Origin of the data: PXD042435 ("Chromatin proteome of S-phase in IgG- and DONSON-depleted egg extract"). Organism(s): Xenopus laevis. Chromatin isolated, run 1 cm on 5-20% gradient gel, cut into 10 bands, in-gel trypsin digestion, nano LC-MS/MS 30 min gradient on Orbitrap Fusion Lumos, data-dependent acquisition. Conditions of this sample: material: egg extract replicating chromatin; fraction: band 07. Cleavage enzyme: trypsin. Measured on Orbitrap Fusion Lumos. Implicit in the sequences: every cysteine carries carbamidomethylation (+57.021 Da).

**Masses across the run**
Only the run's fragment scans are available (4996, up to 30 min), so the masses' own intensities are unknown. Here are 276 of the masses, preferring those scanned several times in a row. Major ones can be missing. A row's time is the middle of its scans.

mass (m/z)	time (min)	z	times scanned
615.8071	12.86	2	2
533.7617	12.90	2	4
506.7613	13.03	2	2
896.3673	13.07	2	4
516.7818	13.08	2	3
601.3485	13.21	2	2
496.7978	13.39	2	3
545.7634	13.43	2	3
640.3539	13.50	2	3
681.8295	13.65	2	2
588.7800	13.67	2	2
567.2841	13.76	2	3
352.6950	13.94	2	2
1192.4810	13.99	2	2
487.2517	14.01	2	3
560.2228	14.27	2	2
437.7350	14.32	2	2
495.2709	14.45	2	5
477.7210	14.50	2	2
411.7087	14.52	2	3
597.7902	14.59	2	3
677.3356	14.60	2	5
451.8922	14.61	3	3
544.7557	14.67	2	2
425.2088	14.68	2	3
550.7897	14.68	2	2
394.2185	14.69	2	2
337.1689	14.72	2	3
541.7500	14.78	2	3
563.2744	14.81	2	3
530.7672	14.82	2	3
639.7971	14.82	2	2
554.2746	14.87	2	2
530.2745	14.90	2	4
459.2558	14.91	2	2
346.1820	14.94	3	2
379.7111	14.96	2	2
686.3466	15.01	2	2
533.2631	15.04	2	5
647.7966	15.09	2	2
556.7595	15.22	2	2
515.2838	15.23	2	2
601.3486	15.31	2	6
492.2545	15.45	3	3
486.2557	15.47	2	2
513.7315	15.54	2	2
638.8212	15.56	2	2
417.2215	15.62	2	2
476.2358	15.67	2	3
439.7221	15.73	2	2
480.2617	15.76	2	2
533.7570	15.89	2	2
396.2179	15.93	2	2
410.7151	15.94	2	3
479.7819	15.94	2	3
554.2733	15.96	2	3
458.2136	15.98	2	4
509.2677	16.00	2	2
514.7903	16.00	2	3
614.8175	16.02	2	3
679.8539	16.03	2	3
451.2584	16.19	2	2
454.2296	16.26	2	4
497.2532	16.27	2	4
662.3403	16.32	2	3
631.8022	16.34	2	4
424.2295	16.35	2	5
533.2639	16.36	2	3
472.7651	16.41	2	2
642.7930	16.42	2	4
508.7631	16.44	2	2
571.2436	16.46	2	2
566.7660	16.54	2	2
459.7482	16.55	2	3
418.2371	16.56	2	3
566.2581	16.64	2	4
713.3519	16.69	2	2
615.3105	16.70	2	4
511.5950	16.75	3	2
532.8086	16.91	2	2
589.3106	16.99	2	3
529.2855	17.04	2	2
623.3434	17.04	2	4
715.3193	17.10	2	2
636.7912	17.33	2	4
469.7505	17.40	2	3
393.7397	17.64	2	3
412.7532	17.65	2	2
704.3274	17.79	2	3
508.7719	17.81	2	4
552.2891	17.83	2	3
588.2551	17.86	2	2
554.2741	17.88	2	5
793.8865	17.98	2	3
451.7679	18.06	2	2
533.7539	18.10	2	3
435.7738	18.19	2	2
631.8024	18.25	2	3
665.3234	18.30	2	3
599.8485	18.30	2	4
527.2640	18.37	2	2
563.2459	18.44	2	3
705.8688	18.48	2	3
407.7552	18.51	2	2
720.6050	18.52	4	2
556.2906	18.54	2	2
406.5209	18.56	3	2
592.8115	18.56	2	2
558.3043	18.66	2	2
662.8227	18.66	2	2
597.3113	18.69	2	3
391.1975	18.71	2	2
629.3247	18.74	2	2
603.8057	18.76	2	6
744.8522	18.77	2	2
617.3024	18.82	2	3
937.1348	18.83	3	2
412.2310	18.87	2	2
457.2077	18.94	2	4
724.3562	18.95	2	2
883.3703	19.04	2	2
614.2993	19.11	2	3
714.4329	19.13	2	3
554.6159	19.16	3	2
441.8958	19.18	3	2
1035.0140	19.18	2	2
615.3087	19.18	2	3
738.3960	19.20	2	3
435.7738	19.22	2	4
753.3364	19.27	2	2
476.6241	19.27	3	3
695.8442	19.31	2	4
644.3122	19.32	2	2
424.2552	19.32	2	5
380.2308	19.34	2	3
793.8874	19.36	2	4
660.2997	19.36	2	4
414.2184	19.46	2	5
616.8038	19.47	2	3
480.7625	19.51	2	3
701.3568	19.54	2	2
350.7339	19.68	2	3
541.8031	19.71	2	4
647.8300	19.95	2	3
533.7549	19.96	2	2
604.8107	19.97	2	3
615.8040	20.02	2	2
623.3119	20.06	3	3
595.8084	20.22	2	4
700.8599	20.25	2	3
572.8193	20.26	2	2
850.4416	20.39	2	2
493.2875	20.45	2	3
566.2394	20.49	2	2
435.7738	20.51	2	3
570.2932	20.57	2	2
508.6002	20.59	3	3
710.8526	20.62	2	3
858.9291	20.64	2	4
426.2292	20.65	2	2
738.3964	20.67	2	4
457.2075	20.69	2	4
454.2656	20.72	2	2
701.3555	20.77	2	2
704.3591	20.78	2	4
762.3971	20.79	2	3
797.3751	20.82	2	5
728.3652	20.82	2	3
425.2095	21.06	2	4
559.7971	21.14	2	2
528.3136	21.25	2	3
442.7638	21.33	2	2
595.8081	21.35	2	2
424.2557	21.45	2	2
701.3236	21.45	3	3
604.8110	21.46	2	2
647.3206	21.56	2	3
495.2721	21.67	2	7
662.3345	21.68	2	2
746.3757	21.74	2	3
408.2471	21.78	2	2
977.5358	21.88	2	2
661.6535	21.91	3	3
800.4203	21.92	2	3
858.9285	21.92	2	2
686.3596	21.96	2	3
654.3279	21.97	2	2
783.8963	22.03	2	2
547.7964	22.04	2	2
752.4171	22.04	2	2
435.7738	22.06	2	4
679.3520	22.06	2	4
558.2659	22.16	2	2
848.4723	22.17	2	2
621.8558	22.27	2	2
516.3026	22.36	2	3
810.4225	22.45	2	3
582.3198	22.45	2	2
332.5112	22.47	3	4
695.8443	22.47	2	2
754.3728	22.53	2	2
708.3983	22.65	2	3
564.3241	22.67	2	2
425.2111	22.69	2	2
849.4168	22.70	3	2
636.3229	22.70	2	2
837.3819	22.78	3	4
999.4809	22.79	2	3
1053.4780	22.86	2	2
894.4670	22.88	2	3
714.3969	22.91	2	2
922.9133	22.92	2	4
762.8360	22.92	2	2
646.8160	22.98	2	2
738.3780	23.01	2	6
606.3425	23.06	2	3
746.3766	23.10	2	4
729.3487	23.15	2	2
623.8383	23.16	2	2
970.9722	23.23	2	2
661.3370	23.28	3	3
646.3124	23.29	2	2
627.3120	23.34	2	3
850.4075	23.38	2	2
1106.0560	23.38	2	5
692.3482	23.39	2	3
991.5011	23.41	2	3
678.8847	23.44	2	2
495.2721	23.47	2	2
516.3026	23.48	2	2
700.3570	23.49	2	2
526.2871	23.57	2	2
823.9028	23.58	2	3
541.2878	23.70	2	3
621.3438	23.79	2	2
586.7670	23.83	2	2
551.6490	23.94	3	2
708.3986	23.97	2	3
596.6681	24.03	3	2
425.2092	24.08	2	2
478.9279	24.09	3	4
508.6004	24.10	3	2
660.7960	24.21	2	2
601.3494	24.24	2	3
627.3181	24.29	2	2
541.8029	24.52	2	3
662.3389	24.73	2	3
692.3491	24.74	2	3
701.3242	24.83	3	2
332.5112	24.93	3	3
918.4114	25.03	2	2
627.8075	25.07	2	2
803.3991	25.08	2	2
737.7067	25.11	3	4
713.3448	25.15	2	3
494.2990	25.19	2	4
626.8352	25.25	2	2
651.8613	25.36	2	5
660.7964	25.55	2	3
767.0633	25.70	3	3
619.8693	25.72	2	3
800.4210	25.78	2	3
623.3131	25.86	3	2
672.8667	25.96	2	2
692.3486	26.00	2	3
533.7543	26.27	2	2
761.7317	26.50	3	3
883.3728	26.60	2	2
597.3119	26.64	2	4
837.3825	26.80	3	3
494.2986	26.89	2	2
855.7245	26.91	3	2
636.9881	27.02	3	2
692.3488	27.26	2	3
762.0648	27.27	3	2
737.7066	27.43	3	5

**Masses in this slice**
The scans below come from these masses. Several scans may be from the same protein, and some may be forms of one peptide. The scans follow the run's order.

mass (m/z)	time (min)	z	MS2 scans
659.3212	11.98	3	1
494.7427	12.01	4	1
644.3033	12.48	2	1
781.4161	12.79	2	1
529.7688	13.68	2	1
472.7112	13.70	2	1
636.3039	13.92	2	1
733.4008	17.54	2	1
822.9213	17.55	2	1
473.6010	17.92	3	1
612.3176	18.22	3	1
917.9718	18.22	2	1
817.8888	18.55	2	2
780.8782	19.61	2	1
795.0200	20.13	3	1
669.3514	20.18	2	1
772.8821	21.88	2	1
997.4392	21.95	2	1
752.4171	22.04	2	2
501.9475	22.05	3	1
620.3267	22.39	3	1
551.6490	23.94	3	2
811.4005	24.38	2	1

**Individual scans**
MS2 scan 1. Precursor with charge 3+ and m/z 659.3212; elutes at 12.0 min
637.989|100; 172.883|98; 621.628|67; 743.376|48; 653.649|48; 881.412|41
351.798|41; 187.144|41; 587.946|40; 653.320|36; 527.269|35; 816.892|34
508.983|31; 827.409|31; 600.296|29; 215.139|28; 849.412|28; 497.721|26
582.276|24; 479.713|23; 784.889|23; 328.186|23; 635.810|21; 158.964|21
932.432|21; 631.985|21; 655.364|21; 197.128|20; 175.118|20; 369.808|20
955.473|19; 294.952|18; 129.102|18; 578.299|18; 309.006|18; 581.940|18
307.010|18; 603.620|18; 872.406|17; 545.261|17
Shortlist:
  LTEM[+15.9949]SKDSLQGDKGHASR 99%
From: DNA replication licensing factor mcm7-B (mcm7-b, Q7ZXB1)
Interpreted peaks: [(175.118, "y1"), (187.144, "a2"), (197.128, "b2-H2O"), (215.139, "b2"), (328.186, "y6^2"), (527.269, "y5"), (578.299, "y11^2"), (587.946, "y16^3"), (621.628, "y17^3"), (635.810, "y12^2"), (637.989, "precursor-CH4SO^3"), (653.320, "precursor-H2O^3"), (653.649, "precursor-NH3^3"), (655.364, "y6"), (743.376, "y14^2"), (784.889, "y15-CH4SO^2"), (816.892, "y15^2"), (827.409, "y8"), (849.412, "y16-CH4SO^2"), (872.406, "y16-H2O^2"), (881.412, "y16^2"), (955.473, "y9")]

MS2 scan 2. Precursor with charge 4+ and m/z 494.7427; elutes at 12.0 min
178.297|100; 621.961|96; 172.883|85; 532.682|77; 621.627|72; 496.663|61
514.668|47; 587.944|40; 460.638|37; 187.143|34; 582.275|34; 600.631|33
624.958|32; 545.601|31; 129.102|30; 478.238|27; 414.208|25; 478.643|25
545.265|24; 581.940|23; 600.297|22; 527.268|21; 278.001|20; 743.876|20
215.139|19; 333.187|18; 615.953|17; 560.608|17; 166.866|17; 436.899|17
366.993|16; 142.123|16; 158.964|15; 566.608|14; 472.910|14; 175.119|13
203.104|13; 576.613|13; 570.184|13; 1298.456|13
Same neutral mass as scan 1, in a different charge state and at about the same time. The peaks in common include that scan's b2, y1, y5, y16^3 and y17^3.
Shortlist:
  LTEM[+15.9949]SKDSLQGDKGHASR 90%
From: DNA replication licensing factor mcm7-B (mcm7-b, Q7ZXB1)
Interpreted peaks: [(175.119, "y1"), (187.143, "a2"), (215.139, "b2"), (333.187, "y3"), (414.208, "y8^2"), (478.238, "y9^2"), (527.268, "y5"), (587.944, "y16^3"), (621.627, "y17^3"), (621.961, "y17^3 M+1")]

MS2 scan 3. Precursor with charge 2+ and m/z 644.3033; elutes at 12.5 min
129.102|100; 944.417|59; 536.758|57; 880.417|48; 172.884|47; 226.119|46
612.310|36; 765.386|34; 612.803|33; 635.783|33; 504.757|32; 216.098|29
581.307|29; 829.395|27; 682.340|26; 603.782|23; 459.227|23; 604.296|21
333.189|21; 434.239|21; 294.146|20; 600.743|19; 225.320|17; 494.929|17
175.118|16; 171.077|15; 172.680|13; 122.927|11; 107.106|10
Shortlist:
  TNKDM[+15.9949]TFTSAR 99%
From: DNA replication licensing factor mcm7-B (mcm7-b, Q7ZXB1) (or a close relative)
Interpreted peaks: [(175.118, "y1"), (216.098, "b2"), (333.189, "y3"), (434.239, "y4"), (459.227, "b4"), (504.757, "y9-CH4SO^2"), (536.758, "y9^2"), (581.307, "y5"), (612.310, "precursor-CH4SO^2"), (635.783, "precursor-NH3^2"), (682.340, "y6"), (765.386, "y7-CH4SO"), (829.395, "y7"), (880.417, "y8-CH4SO"), (944.417, "y8")]

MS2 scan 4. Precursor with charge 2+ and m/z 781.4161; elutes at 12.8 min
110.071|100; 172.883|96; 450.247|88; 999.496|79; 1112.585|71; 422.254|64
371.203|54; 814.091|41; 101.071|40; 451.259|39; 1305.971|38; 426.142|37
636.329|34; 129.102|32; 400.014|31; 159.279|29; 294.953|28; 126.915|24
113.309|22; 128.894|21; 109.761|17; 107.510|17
Shortlist:
  LAQHITYVHQHSK 90%
From: DNA replication licensing factor mcm7-B (mcm7-b, Q7ZXB1) (or a close relative)
Interpreted peaks: [(101.071, "imm Q"), (110.071, "imm H"), (129.102, "y1-H2O"), (371.203, "y3"), (422.254, "a4"), (450.247, "b4"), (636.329, "y5"), (999.496, "y8"), (1112.585, "y9")]

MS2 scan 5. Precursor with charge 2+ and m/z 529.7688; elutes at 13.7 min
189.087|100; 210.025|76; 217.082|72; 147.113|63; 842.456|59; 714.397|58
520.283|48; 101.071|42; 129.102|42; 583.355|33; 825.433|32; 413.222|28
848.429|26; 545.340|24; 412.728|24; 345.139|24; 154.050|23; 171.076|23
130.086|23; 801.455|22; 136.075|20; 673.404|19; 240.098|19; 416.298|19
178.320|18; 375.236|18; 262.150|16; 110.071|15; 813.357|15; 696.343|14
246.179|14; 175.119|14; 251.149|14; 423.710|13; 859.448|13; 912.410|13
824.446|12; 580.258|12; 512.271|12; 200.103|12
Shortlist:
  SEQMSHLVK 98%
From: DNA replication licensing factor mcm5-A (mcm5-a, P55862) (or a close relative)
Interpreted peaks: [(101.071, "imm Q"), (110.071, "imm H"), (129.102, "y1-H2O"), (130.086, "y1-NH3"), (147.113, "y1"), (189.087, "a2"), (217.082, "b2"), (246.179, "y2"), (251.149, "int. HL"), (345.139, "b3"), (412.728, "y7-H2O^2"), (413.222, "y7-NH3^2"), (583.355, "y5"), (714.397, "y6"), (813.357, "b7"), (824.446, "y7-H2O"), (825.433, "y7-NH3"), (842.456, "y7"), (912.410, "b8")]

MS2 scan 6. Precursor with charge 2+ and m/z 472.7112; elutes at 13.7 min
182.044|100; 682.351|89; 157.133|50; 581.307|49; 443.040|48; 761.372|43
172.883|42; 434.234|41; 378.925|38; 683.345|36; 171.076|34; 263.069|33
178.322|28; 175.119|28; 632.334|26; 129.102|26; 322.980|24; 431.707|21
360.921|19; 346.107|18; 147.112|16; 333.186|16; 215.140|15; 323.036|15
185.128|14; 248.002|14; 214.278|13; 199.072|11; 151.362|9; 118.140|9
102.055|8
Compared with scan 3, this peptide measures about 343.18 Da lighter. The peaks in common include that scan's y1, y3, y4, y5 and y6.
Shortlist:
  DM[+15.9949]TFTSAR 99%
From: DNA replication licensing factor mcm7-B (mcm7-b, Q7ZXB1) (or a close relative)
Interpreted peaks: [(175.119, "y1"), (199.072, "b2-CH4SO"), (263.069, "b2"), (333.186, "y3"), (346.107, "b3-H2O"), (434.234, "y4"), (581.307, "y5"), (682.351, "y6")]

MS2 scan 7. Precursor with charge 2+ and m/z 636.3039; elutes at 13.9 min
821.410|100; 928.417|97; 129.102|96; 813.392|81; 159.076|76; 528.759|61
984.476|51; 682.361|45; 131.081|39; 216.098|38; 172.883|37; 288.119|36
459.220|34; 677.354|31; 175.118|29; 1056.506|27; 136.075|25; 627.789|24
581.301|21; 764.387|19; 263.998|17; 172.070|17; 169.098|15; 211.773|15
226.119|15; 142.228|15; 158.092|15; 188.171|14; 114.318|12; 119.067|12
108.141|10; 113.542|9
Against scan 3, this peptide measures about 16.00 Da lighter. Recurring here: that scan's b2, b4, y1 and y5. Shifted by that mass, divided by the ion's charge: that scan's y7 to 813.392, y8 to 928.417, y9^2 to 528.759.
Shortlist:
  TNKDMTFTSAR 99%
From: DNA replication licensing factor mcm7-B (mcm7-b, Q7ZXB1) (or a close relative)
Interpreted peaks: [(131.081, "int. SA-CO"), (158.092, "y1-NH3"), (159.076, "int. SA"), (175.118, "y1"), (216.098, "b2"), (459.220, "b4"), (528.759, "y9^2"), (581.301, "y5"), (627.789, "precursor-NH3^2"), (682.361, "y6"), (813.392, "y7"), (928.417, "y8"), (1056.506, "y9")]

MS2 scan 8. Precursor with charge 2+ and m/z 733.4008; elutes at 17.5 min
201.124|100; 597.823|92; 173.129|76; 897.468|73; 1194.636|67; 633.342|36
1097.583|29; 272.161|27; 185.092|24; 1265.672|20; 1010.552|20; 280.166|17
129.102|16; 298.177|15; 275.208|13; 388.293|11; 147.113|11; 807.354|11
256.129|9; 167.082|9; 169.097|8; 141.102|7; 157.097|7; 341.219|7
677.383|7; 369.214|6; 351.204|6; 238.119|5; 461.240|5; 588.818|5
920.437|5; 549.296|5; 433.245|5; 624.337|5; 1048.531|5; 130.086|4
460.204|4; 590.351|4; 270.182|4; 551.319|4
Shortlist:
  SIAPSIYGSSDIKK 99%
From: DNA replication licensing factor mcm5-A (mcm5-a, P55862)
Interpreted peaks: [(129.102, "y1-H2O"), (130.086, "y1-NH3"), (141.102, "int. AP-CO"), (147.113, "y1"), (157.097, "int. PS-CO"), (167.082, "int. PS-H2O"), (169.097, "int. AP"), (173.129, "a2"), (185.092, "int. PS"), (201.124, "b2"), (238.119, "int. APS-H2O"), (256.129, "int. APS"), (272.161, "b3"), (275.208, "y2"), (280.166, "int. PSI-H2O"), (298.177, "int. PSI"), (341.219, "a4"), (351.204, "b4-H2O"), (369.214, "b4"), (388.293, "y3"), (461.240, "int. PSIY"), (549.296, "y10^2"), (551.319, "b6-H2O"), (588.818, "y11-H2O^2"), (590.351, "y5"), (597.823, "y11^2"), (624.337, "y12-H2O^2"), (633.342, "y12^2"), (677.383, "y6"), (897.468, "y8"), (1010.552, "y9"), (1097.583, "y10"), (1194.636, "y11"), (1265.672, "y12")]

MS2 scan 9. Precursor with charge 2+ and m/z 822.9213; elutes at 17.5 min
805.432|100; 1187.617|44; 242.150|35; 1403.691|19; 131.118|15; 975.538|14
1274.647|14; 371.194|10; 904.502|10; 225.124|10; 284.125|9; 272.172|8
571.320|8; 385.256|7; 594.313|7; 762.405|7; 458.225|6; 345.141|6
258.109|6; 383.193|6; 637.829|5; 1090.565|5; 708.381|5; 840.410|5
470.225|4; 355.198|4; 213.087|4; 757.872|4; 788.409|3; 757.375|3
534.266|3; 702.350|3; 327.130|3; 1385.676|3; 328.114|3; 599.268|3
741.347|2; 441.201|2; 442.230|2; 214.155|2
Shortlist:
  LQESPDAVPHGELPR 99%
From: DNA replication licensing factor mcm5-A (mcm5-a, P55862) (or a close relative)
Interpreted peaks: [(213.087, "int. PD"), (214.155, "a2"), (225.124, "b2-NH3"), (242.150, "b2"), (258.109, "int. QE"), (272.172, "y2"), (284.125, "int. PDA"), (327.130, "int. QES-H2O"), (345.141, "int. QES"), (371.194, "b3"), (383.193, "int. PDAV"), (385.256, "y3"), (441.201, "b4-NH3"), (458.225, "b4"), (534.266, "int. PHGEL"), (571.320, "y5"), (594.313, "y11^2"), (637.829, "y12^2"), (702.350, "y13^2"), (708.381, "y6"), (741.347, "b7"), (757.375, "y14-H2O^2"), (757.872, "y14-NH3^2"), (788.409, "y7-NH3"), (805.432, "y7"), (840.410, "b8"), (904.502, "y8"), (975.538, "y9"), (1090.565, "y10"), (1187.617, "y11"), (1274.647, "y12"), (1385.676, "y13-H2O"), (1403.691, "y13")]

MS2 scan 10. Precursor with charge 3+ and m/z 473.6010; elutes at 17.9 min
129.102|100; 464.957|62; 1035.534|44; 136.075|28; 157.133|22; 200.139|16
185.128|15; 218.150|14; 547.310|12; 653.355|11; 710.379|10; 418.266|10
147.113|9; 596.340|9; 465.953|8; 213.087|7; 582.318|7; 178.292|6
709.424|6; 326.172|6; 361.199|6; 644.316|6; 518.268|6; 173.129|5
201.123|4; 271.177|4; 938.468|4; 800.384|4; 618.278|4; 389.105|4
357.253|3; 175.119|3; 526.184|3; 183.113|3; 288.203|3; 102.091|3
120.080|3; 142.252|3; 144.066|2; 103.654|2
Shortlist:
  LAAKPDIYETVAK 99%
From: DNA replication licensing factor mcm5-A (mcm5-a, P55862)
Interpreted peaks: [(129.102, "y1-H2O"), (136.075, "imm Y"), (147.113, "y1"), (157.133, "a2"), (185.128, "b2"), (200.139, "y2-H2O"), (201.123, "y2-NH3"), (213.087, "int. PD"), (218.150, "y2"), (271.177, "int. AAK"), (326.172, "int. PDI"), (418.266, "y4"), (518.268, "y9^2"), (547.310, "y5"), (582.318, "y10^2"), (596.340, "b6"), (618.278, "int. PDIYE"), (653.355, "y12^2"), (709.424, "b7"), (1035.534, "y9")]

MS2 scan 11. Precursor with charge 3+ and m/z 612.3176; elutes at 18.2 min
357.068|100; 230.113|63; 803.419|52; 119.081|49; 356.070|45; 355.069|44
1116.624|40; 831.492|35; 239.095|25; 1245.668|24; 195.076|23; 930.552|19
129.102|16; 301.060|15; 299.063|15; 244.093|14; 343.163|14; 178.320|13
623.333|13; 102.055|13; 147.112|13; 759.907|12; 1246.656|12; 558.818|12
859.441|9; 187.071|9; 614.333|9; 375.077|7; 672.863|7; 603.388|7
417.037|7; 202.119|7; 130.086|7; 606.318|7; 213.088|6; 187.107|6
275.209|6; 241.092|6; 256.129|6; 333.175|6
Shortlist:
  TQSSSVEGEVDLNTLKK 99%
From: DNA replication licensing factor mcm5-A (mcm5-a, P55862) (or a close relative)
Interpreted peaks: [(102.055, "imm E"), (129.102, "y1-H2O"), (130.086, "y1-NH3"), (147.112, "y1"), (187.071, "int. EG"), (187.107, "int. SV"), (202.119, "a2"), (213.088, "b2-NH3"), (230.113, "b2"), (275.209, "y2"), (343.163, "int. DLN"), (558.818, "y10^2"), (603.388, "y5"), (606.318, "precursor-H2O^3"), (614.333, "y11-H2O^2"), (623.333, "y11^2"), (672.863, "y12^2"), (759.907, "y14^2"), (803.419, "y15^2"), (831.492, "y7"), (930.552, "y8"), (1116.624, "y10"), (1245.668, "y11")]

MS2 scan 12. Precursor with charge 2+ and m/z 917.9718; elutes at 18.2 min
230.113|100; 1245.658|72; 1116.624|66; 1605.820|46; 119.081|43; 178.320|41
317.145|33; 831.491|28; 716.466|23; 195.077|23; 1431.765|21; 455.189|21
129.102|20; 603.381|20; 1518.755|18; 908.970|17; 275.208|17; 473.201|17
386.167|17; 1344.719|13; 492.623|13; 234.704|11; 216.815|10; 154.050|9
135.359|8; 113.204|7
The same neutral mass as scan 11, in a different charge state and at about the same time. The peaks in common include scan 11's b2, y2, y5, y7, y10 and y11.
Shortlist:
  TQSSSVEGEVDLNTLKK 99%
From: DNA replication licensing factor mcm5-A (mcm5-a, P55862) (or a close relative)
Interpreted peaks: [(129.102, "y1-H2O"), (230.113, "b2"), (275.208, "y2"), (317.145, "b3"), (386.167, "b4-H2O"), (473.201, "b5-H2O"), (603.381, "y5"), (716.466, "y6"), (831.491, "y7"), (908.970, "precursor-H2O^2"), (1116.624, "y10"), (1245.658, "y11"), (1431.765, "y13"), (1605.820, "y15")]

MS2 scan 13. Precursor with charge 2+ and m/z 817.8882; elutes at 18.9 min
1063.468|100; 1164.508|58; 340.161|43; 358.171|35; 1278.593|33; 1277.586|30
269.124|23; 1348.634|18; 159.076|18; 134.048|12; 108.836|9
Shortlist:
  SAAGAITPQEEEEFR 90%
From: DNA replication licensing factor mcm5-A (mcm5-a, P55862)
Interpreted peaks: [(159.076, "b2"), (269.124, "b4-H2O"), (340.161, "b5-H2O"), (358.171, "b5"), (1063.468, "y8"), (1164.508, "y9"), (1277.586, "y10"), (1278.593, "y10 M+1"), (1348.634, "y11")]

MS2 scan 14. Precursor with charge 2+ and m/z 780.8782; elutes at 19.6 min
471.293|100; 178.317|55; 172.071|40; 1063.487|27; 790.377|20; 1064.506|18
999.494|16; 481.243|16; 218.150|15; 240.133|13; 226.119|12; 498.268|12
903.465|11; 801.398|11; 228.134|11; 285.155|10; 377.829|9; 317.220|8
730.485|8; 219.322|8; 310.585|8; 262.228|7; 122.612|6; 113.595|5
Shortlist:
  GNINVCLM[+15.9949]GDPGVAK 99%
From: DNA replication licensing factor mcm7-B (mcm7-b, Q7ZXB1)
Interpreted peaks: [(172.071, "b2"), (218.150, "y2"), (228.134, "int. NI"), (285.155, "b3"), (317.220, "y3"), (471.293, "y5"), (481.243, "b5-NH3"), (498.268, "b5"), (790.377, "y8"), (903.465, "y9"), (999.494, "y10-CH4SO"), (1063.487, "y10")]

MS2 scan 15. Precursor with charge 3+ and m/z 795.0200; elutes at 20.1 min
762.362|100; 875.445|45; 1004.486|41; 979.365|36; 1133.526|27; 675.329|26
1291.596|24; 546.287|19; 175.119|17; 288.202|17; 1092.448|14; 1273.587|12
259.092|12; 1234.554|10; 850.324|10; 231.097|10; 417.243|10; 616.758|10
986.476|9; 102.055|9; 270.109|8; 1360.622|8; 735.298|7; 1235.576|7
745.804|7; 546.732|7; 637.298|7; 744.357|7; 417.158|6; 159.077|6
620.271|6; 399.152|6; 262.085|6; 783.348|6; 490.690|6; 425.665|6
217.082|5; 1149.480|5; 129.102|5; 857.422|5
Shortlist:
  M[+15.9949]NKTEDDELGTEELSEEELR 99%
From: DNA replication licensing factor mcm7-B (mcm7-b, Q7ZXB1)
Interpreted peaks: [(102.055, "imm E"), (159.077, "int. GT"), (175.119, "y1"), (217.082, "int. SE"), (231.097, "int. TE"), (259.092, "int. EE"), (262.085, "b2"), (288.202, "y2"), (417.158, "int. GTEE"), (417.243, "y3"), (425.665, "b7^2"), (546.287, "y4"), (546.732, "b9^2"), (616.758, "b11-H2O^2"), (620.271, "b5"), (637.298, "y11-H2O^2"), (675.329, "y5"), (735.298, "b6"), (744.357, "y6-H2O"), (745.804, "b13-H2O^2"), (762.362, "y6"), (850.324, "b7"), (875.445, "y7"), (979.365, "b8"), (986.476, "y8-H2O"), (1004.486, "y8"), (1092.448, "b9"), (1133.526, "y9"), (1149.480, "b10"), (1273.587, "y11-H2O"), (1291.596, "y11")]

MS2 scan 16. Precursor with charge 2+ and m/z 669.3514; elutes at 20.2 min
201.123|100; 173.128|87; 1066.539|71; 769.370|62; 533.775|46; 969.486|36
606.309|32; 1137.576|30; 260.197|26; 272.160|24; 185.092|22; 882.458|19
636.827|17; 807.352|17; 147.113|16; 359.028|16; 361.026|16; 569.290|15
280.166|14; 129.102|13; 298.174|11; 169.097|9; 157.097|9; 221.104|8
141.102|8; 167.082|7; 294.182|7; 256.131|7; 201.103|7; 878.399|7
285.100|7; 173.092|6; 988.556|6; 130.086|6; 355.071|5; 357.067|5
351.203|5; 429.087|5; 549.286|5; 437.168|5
Relative to scan 8, the neutral mass is about 128.10 Da lighter. Shared peaks include scan 8's b2, b3 and y1. Moved by the same mass: that scan's y3 to 260.197 (y2 here), y6 to 549.286 (y5 here), y8 to 769.370 (y7 here), y9 to 882.458 (y8 here), y10 to 969.486 (y9 here).
Shortlist:
  SIAPSIYGSSDIK 99%
From: DNA replication licensing factor mcm5-A (mcm5-a, P55862)
Interpreted peaks: [(129.102, "y1-H2O"), (130.086, "y1-NH3"), (141.102, "int. AP-CO"), (147.113, "y1"), (157.097, "int. PS-CO"), (167.082, "int. PS-H2O"), (169.097, "int. AP"), (173.128, "a2"), (185.092, "int. PS"), (201.123, "b2"), (256.131, "int. APS"), (260.197, "y2"), (272.160, "b3"), (280.166, "int. PSI-H2O"), (298.174, "int. PSI"), (351.203, "b4-H2O"), (533.775, "y10^2"), (549.286, "y5"), (569.290, "y11^2"), (606.309, "y6"), (769.370, "y7"), (882.458, "y8"), (969.486, "y9"), (1066.539, "y10"), (1137.576, "y11")]

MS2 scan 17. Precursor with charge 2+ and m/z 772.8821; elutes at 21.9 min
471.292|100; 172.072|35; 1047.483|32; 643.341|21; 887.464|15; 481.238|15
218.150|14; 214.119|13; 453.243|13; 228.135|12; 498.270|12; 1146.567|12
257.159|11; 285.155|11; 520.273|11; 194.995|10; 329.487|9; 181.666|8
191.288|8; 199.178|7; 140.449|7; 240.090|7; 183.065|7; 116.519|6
Compared with scan 14, this peptide measures about 15.99 Da lighter. The peaks in common include scan 14's b2, b3, b5, y2 and y5. Moved by the same mass: scan 14's y9 to 887.464.
Shortlist:
  GNINVCLMGDPGVAK 99%
From: DNA replication licensing factor mcm7-B (mcm7-b, Q7ZXB1)
Interpreted peaks: [(172.072, "b2"), (214.119, "int. NV"), (218.150, "y2"), (228.135, "int. NI"), (257.159, "a3"), (285.155, "b3"), (471.292, "y5"), (481.238, "b5-NH3"), (498.270, "b5"), (643.341, "y7"), (887.464, "y9"), (1146.567, "y11")]

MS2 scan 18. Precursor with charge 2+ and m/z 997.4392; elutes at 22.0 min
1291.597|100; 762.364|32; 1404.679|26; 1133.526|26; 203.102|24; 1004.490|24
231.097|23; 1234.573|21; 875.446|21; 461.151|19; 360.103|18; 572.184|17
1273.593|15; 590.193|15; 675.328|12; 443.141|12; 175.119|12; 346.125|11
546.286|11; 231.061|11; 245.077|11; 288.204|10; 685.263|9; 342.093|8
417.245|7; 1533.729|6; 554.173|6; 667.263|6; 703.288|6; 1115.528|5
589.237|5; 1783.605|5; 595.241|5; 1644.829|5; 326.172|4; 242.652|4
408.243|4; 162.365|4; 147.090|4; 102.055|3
Against scan 15, the neutral mass is about 389.17 Da lighter. The peaks in common include that scan's y3, y4, y5, y6, y7, y8, y9 and y11. Shifted by that mass: scan 15's b5 to 231.097 (b2 here), b6 to 346.125 (b3 here), b7 to 461.151 (b4 here), b8 to 590.193 (b5 here), b9 to 703.288 (b6 here).
Shortlist:
  TEDDELGTEELSEEELR 99%
From: DNA replication licensing factor mcm7-B (mcm7-b, Q7ZXB1)
Interpreted peaks: [(102.055, "imm E"), (175.119, "y1"), (203.102, "a2"), (231.061, "int. DD"), (231.097, "b2"), (245.077, "int. ED"), (288.204, "y2"), (342.093, "int. EDD-H2O"), (346.125, "b3"), (360.103, "int. EDD"), (417.245, "y3"), (443.141, "b4-H2O"), (461.151, "b4"), (546.286, "y4"), (572.184, "b5-H2O"), (590.193, "b5"), (675.328, "y5"), (685.263, "b6-H2O"), (703.288, "b6"), (762.364, "y6"), (875.446, "y7"), (1004.490, "y8"), (1115.528, "y9-H2O"), (1133.526, "y9"), (1234.573, "y10"), (1273.593, "y11-H2O"), (1291.597, "y11"), (1404.679, "y12"), (1533.729, "y13")]

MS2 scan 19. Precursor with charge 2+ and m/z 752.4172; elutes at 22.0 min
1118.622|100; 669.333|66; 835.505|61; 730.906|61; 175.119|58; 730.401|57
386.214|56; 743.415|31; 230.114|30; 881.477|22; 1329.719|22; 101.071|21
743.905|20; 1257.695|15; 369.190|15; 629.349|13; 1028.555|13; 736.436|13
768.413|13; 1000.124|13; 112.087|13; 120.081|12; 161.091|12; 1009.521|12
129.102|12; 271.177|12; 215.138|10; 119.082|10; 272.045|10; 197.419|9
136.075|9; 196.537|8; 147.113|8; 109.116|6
Shortlist:
  TQRPADVIFSTIR 99%
From: DNA replication licensing factor mcm7-B (mcm7-b, Q7ZXB1) (or a close relative)
Interpreted peaks: [(101.071, "imm Q"), (112.087, "imm R-NH3"), (120.081, "imm F"), (175.119, "y1"), (215.138, "int. TI"), (230.114, "b2"), (271.177, "y2-NH3"), (369.190, "b3-NH3"), (386.214, "b3"), (629.349, "y11-NH3^2"), (669.333, "b6"), (736.436, "y6"), (743.415, "precursor-H2O^2"), (743.905, "precursor-NH3^2"), (835.505, "y7"), (881.477, "b8"), (1028.555, "b9"), (1118.622, "y10"), (1257.695, "y11-NH3"), (1329.719, "b12")]

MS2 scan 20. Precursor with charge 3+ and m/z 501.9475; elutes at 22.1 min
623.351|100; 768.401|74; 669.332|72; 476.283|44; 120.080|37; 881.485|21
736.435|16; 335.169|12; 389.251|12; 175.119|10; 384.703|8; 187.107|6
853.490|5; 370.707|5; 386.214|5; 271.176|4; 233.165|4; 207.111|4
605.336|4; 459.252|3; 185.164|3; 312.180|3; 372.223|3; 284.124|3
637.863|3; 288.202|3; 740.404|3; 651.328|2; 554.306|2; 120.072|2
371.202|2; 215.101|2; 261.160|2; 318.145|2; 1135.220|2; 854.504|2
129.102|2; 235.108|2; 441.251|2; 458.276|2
The same neutral mass as scan 19, in a different charge state and at about the same time. The peaks in common include that scan's b3, b6, b8, y1 and y6.
Shortlist:
  TQRPADVIFSTIR 99%
From: DNA replication licensing factor mcm7-B (mcm7-b, Q7ZXB1) (or a close relative)
Interpreted peaks: [(120.080, "imm F"), (175.119, "y1"), (187.107, "int. DV-CO"), (207.111, "int. FS-CO"), (215.101, "int. DV"), (233.165, "int. IF-CO"), (235.108, "int. FS"), (261.160, "int. IF"), (271.176, "y2-NH3"), (284.124, "int. PAD"), (288.202, "y2"), (312.180, "y5^2"), (335.169, "b6^2"), (372.223, "y3-NH3"), (384.703, "b7^2"), (386.214, "b3"), (389.251, "y3"), (458.276, "y4-H2O"), (459.252, "y4-NH3"), (476.283, "y4"), (554.306, "b5"), (605.336, "y5-H2O"), (623.351, "y5"), (637.863, "y11^2"), (669.332, "b6"), (736.435, "y6"), (740.404, "a7"), (768.401, "b7"), (853.490, "a8"), (881.485, "b8")]

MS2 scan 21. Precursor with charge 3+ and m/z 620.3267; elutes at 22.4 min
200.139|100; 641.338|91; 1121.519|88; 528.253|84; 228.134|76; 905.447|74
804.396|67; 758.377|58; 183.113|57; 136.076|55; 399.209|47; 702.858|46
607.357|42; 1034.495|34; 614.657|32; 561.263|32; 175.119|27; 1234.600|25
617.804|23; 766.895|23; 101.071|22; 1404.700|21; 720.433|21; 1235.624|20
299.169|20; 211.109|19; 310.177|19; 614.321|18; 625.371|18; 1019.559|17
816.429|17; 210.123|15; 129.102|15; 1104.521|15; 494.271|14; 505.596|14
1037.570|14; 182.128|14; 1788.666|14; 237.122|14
Shortlist:
  QVVQGLLSETYLESHR 99%
From: DNA replication licensing factor mcm7-B (mcm7-b, Q7ZXB1)
Interpreted peaks: [(101.071, "a1"), (136.076, "imm Y"), (175.119, "y1"), (200.139, "a2"), (210.123, "b2-H2O"), (211.109, "b2-NH3"), (228.134, "b2"), (299.169, "int. QGL"), (310.177, "b3-NH3"), (399.209, "y3"), (494.271, "b5-H2O"), (528.253, "y4"), (561.263, "y9^2"), (607.357, "b6-H2O"), (614.321, "precursor-H2O^3"), (614.657, "precursor-NH3^3"), (617.804, "y10^2"), (625.371, "b6"), (641.338, "y5"), (702.858, "y12^2"), (720.433, "b7-H2O"), (758.377, "y13-NH3^2"), (766.895, "y13^2"), (804.396, "y6"), (816.429, "y14^2"), (905.447, "y7"), (1034.495, "y8"), (1037.570, "b10-H2O"), (1121.519, "y9"), (1234.600, "y10"), (1404.700, "y12")]

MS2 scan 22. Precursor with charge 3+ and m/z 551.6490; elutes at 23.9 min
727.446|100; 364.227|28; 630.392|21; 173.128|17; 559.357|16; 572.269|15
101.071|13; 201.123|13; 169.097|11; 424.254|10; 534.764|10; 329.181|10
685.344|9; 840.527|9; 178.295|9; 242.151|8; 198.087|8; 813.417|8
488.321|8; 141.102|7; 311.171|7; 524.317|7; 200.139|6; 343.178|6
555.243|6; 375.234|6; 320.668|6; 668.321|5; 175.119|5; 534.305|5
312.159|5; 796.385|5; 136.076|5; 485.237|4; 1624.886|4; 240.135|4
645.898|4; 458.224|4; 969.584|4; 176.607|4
Shortlist:
  SLEQNIQLPAALLSR 90%
Interpreted peaks: [(101.071, "imm Q"), (141.102, "int. PA-CO"), (169.097, "int. PA"), (173.128, "a2"), (175.119, "y1"), (201.123, "b2"), (240.135, "int. PAA"), (242.151, "int. IQ"), (312.159, "b3-H2O"), (364.227, "y7^2"), (375.234, "y3"), (458.224, "b4"), (485.237, "int. LEQN"), (488.321, "y4"), (555.243, "b5-NH3"), (559.357, "y5"), (572.269, "b5"), (630.392, "y6"), (668.321, "b6-NH3"), (685.344, "b6"), (727.446, "y7"), (796.385, "b7-NH3"), (813.417, "b7"), (840.527, "y8")]

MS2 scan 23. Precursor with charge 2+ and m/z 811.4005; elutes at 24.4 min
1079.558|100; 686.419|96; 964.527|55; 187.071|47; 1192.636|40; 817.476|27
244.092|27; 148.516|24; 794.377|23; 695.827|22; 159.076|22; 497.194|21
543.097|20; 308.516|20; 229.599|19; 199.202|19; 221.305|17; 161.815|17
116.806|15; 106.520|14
Shortlist:
  GEENIDFMPTILSR 90%
From: DNA replication licensing factor mcm5-A (mcm5-a, P55862) (or a close relative)
Interpreted peaks: [(159.076, "a2"), (187.071, "b2"), (244.092, "int. EN"), (686.419, "y6"), (964.527, "y8"), (1079.558, "y9"), (1192.636, "y10")]

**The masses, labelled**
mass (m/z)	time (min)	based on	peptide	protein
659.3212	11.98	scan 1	LTEM[+15.9949]SKDSLQGDKGHASR	mcm7-b
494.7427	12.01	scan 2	LTEM[+15.9949]SKDSLQGDKGHASR	mcm7-b
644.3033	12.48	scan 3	TNKDM[+15.9949]TFTSAR	mcm7-b (or a close relative)
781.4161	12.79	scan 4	LAQHITYVHQHSK	mcm7-b (or a close relative)
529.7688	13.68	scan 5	SEQMSHLVK	mcm5-a (or a close relative)
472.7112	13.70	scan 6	DM[+15.9949]TFTSAR	mcm7-b (or a close relative)
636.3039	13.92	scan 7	TNKDMTFTSAR	mcm7-b (or a close relative)
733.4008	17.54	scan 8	SIAPSIYGSSDIKK	mcm5-a
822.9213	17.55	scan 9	LQESPDAVPHGELPR	mcm5-a (or a close relative)
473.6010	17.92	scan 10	LAAKPDIYETVAK	mcm5-a
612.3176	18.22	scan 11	TQSSSVEGEVDLNTLKK	mcm5-a (or a close relative)
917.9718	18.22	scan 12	TQSSSVEGEVDLNTLKK	mcm5-a (or a close relative)
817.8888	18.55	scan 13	SAAGAITPQEEEEFR	mcm5-a
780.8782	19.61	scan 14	GNINVCLM[+15.9949]GDPGVAK	mcm7-b
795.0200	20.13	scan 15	M[+15.9949]NKTEDDELGTEELSEEELR	mcm7-b
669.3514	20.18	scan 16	SIAPSIYGSSDIK	mcm5-a
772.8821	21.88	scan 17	GNINVCLMGDPGVAK	mcm7-b
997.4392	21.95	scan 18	TEDDELGTEELSEEELR	mcm7-b
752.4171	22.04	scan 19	TQRPADVIFSTIR	mcm7-b (or a close relative)
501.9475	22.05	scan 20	TQRPADVIFSTIR	mcm7-b (or a close relative)
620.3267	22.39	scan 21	QVVQGLLSETYLESHR	mcm7-b
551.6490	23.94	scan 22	SLEQNIQLPAALLSR	-
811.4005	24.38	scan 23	GEENIDFMPTILSR	mcm5-a (or a close relative)

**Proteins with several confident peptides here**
- Scans 1, 2, 3, 4, 6, 7, 14, 15, 17, 18, 19, 20 and 21: 9 peptides of DNA replication licensing factor mcm7-B (mcm7-b, Q7ZXB1). These scans cover residues 286-301, 305-324, 372-386, 532-544, 593-603 and 635-665 of its 720 residues. 4 of the peptides could also come from a close relative.
- Scans 5, 8, 9, 10, 11, 12, 13, 16 and 23: 8 peptides of DNA replication licensing factor mcm5-A (mcm5-a, P55862). These scans cover residues 143-151, 230-244, 310-324, 326-352, 501-514 and 546-562 of its 735 residues. 4 of the peptides could also come from a close relative.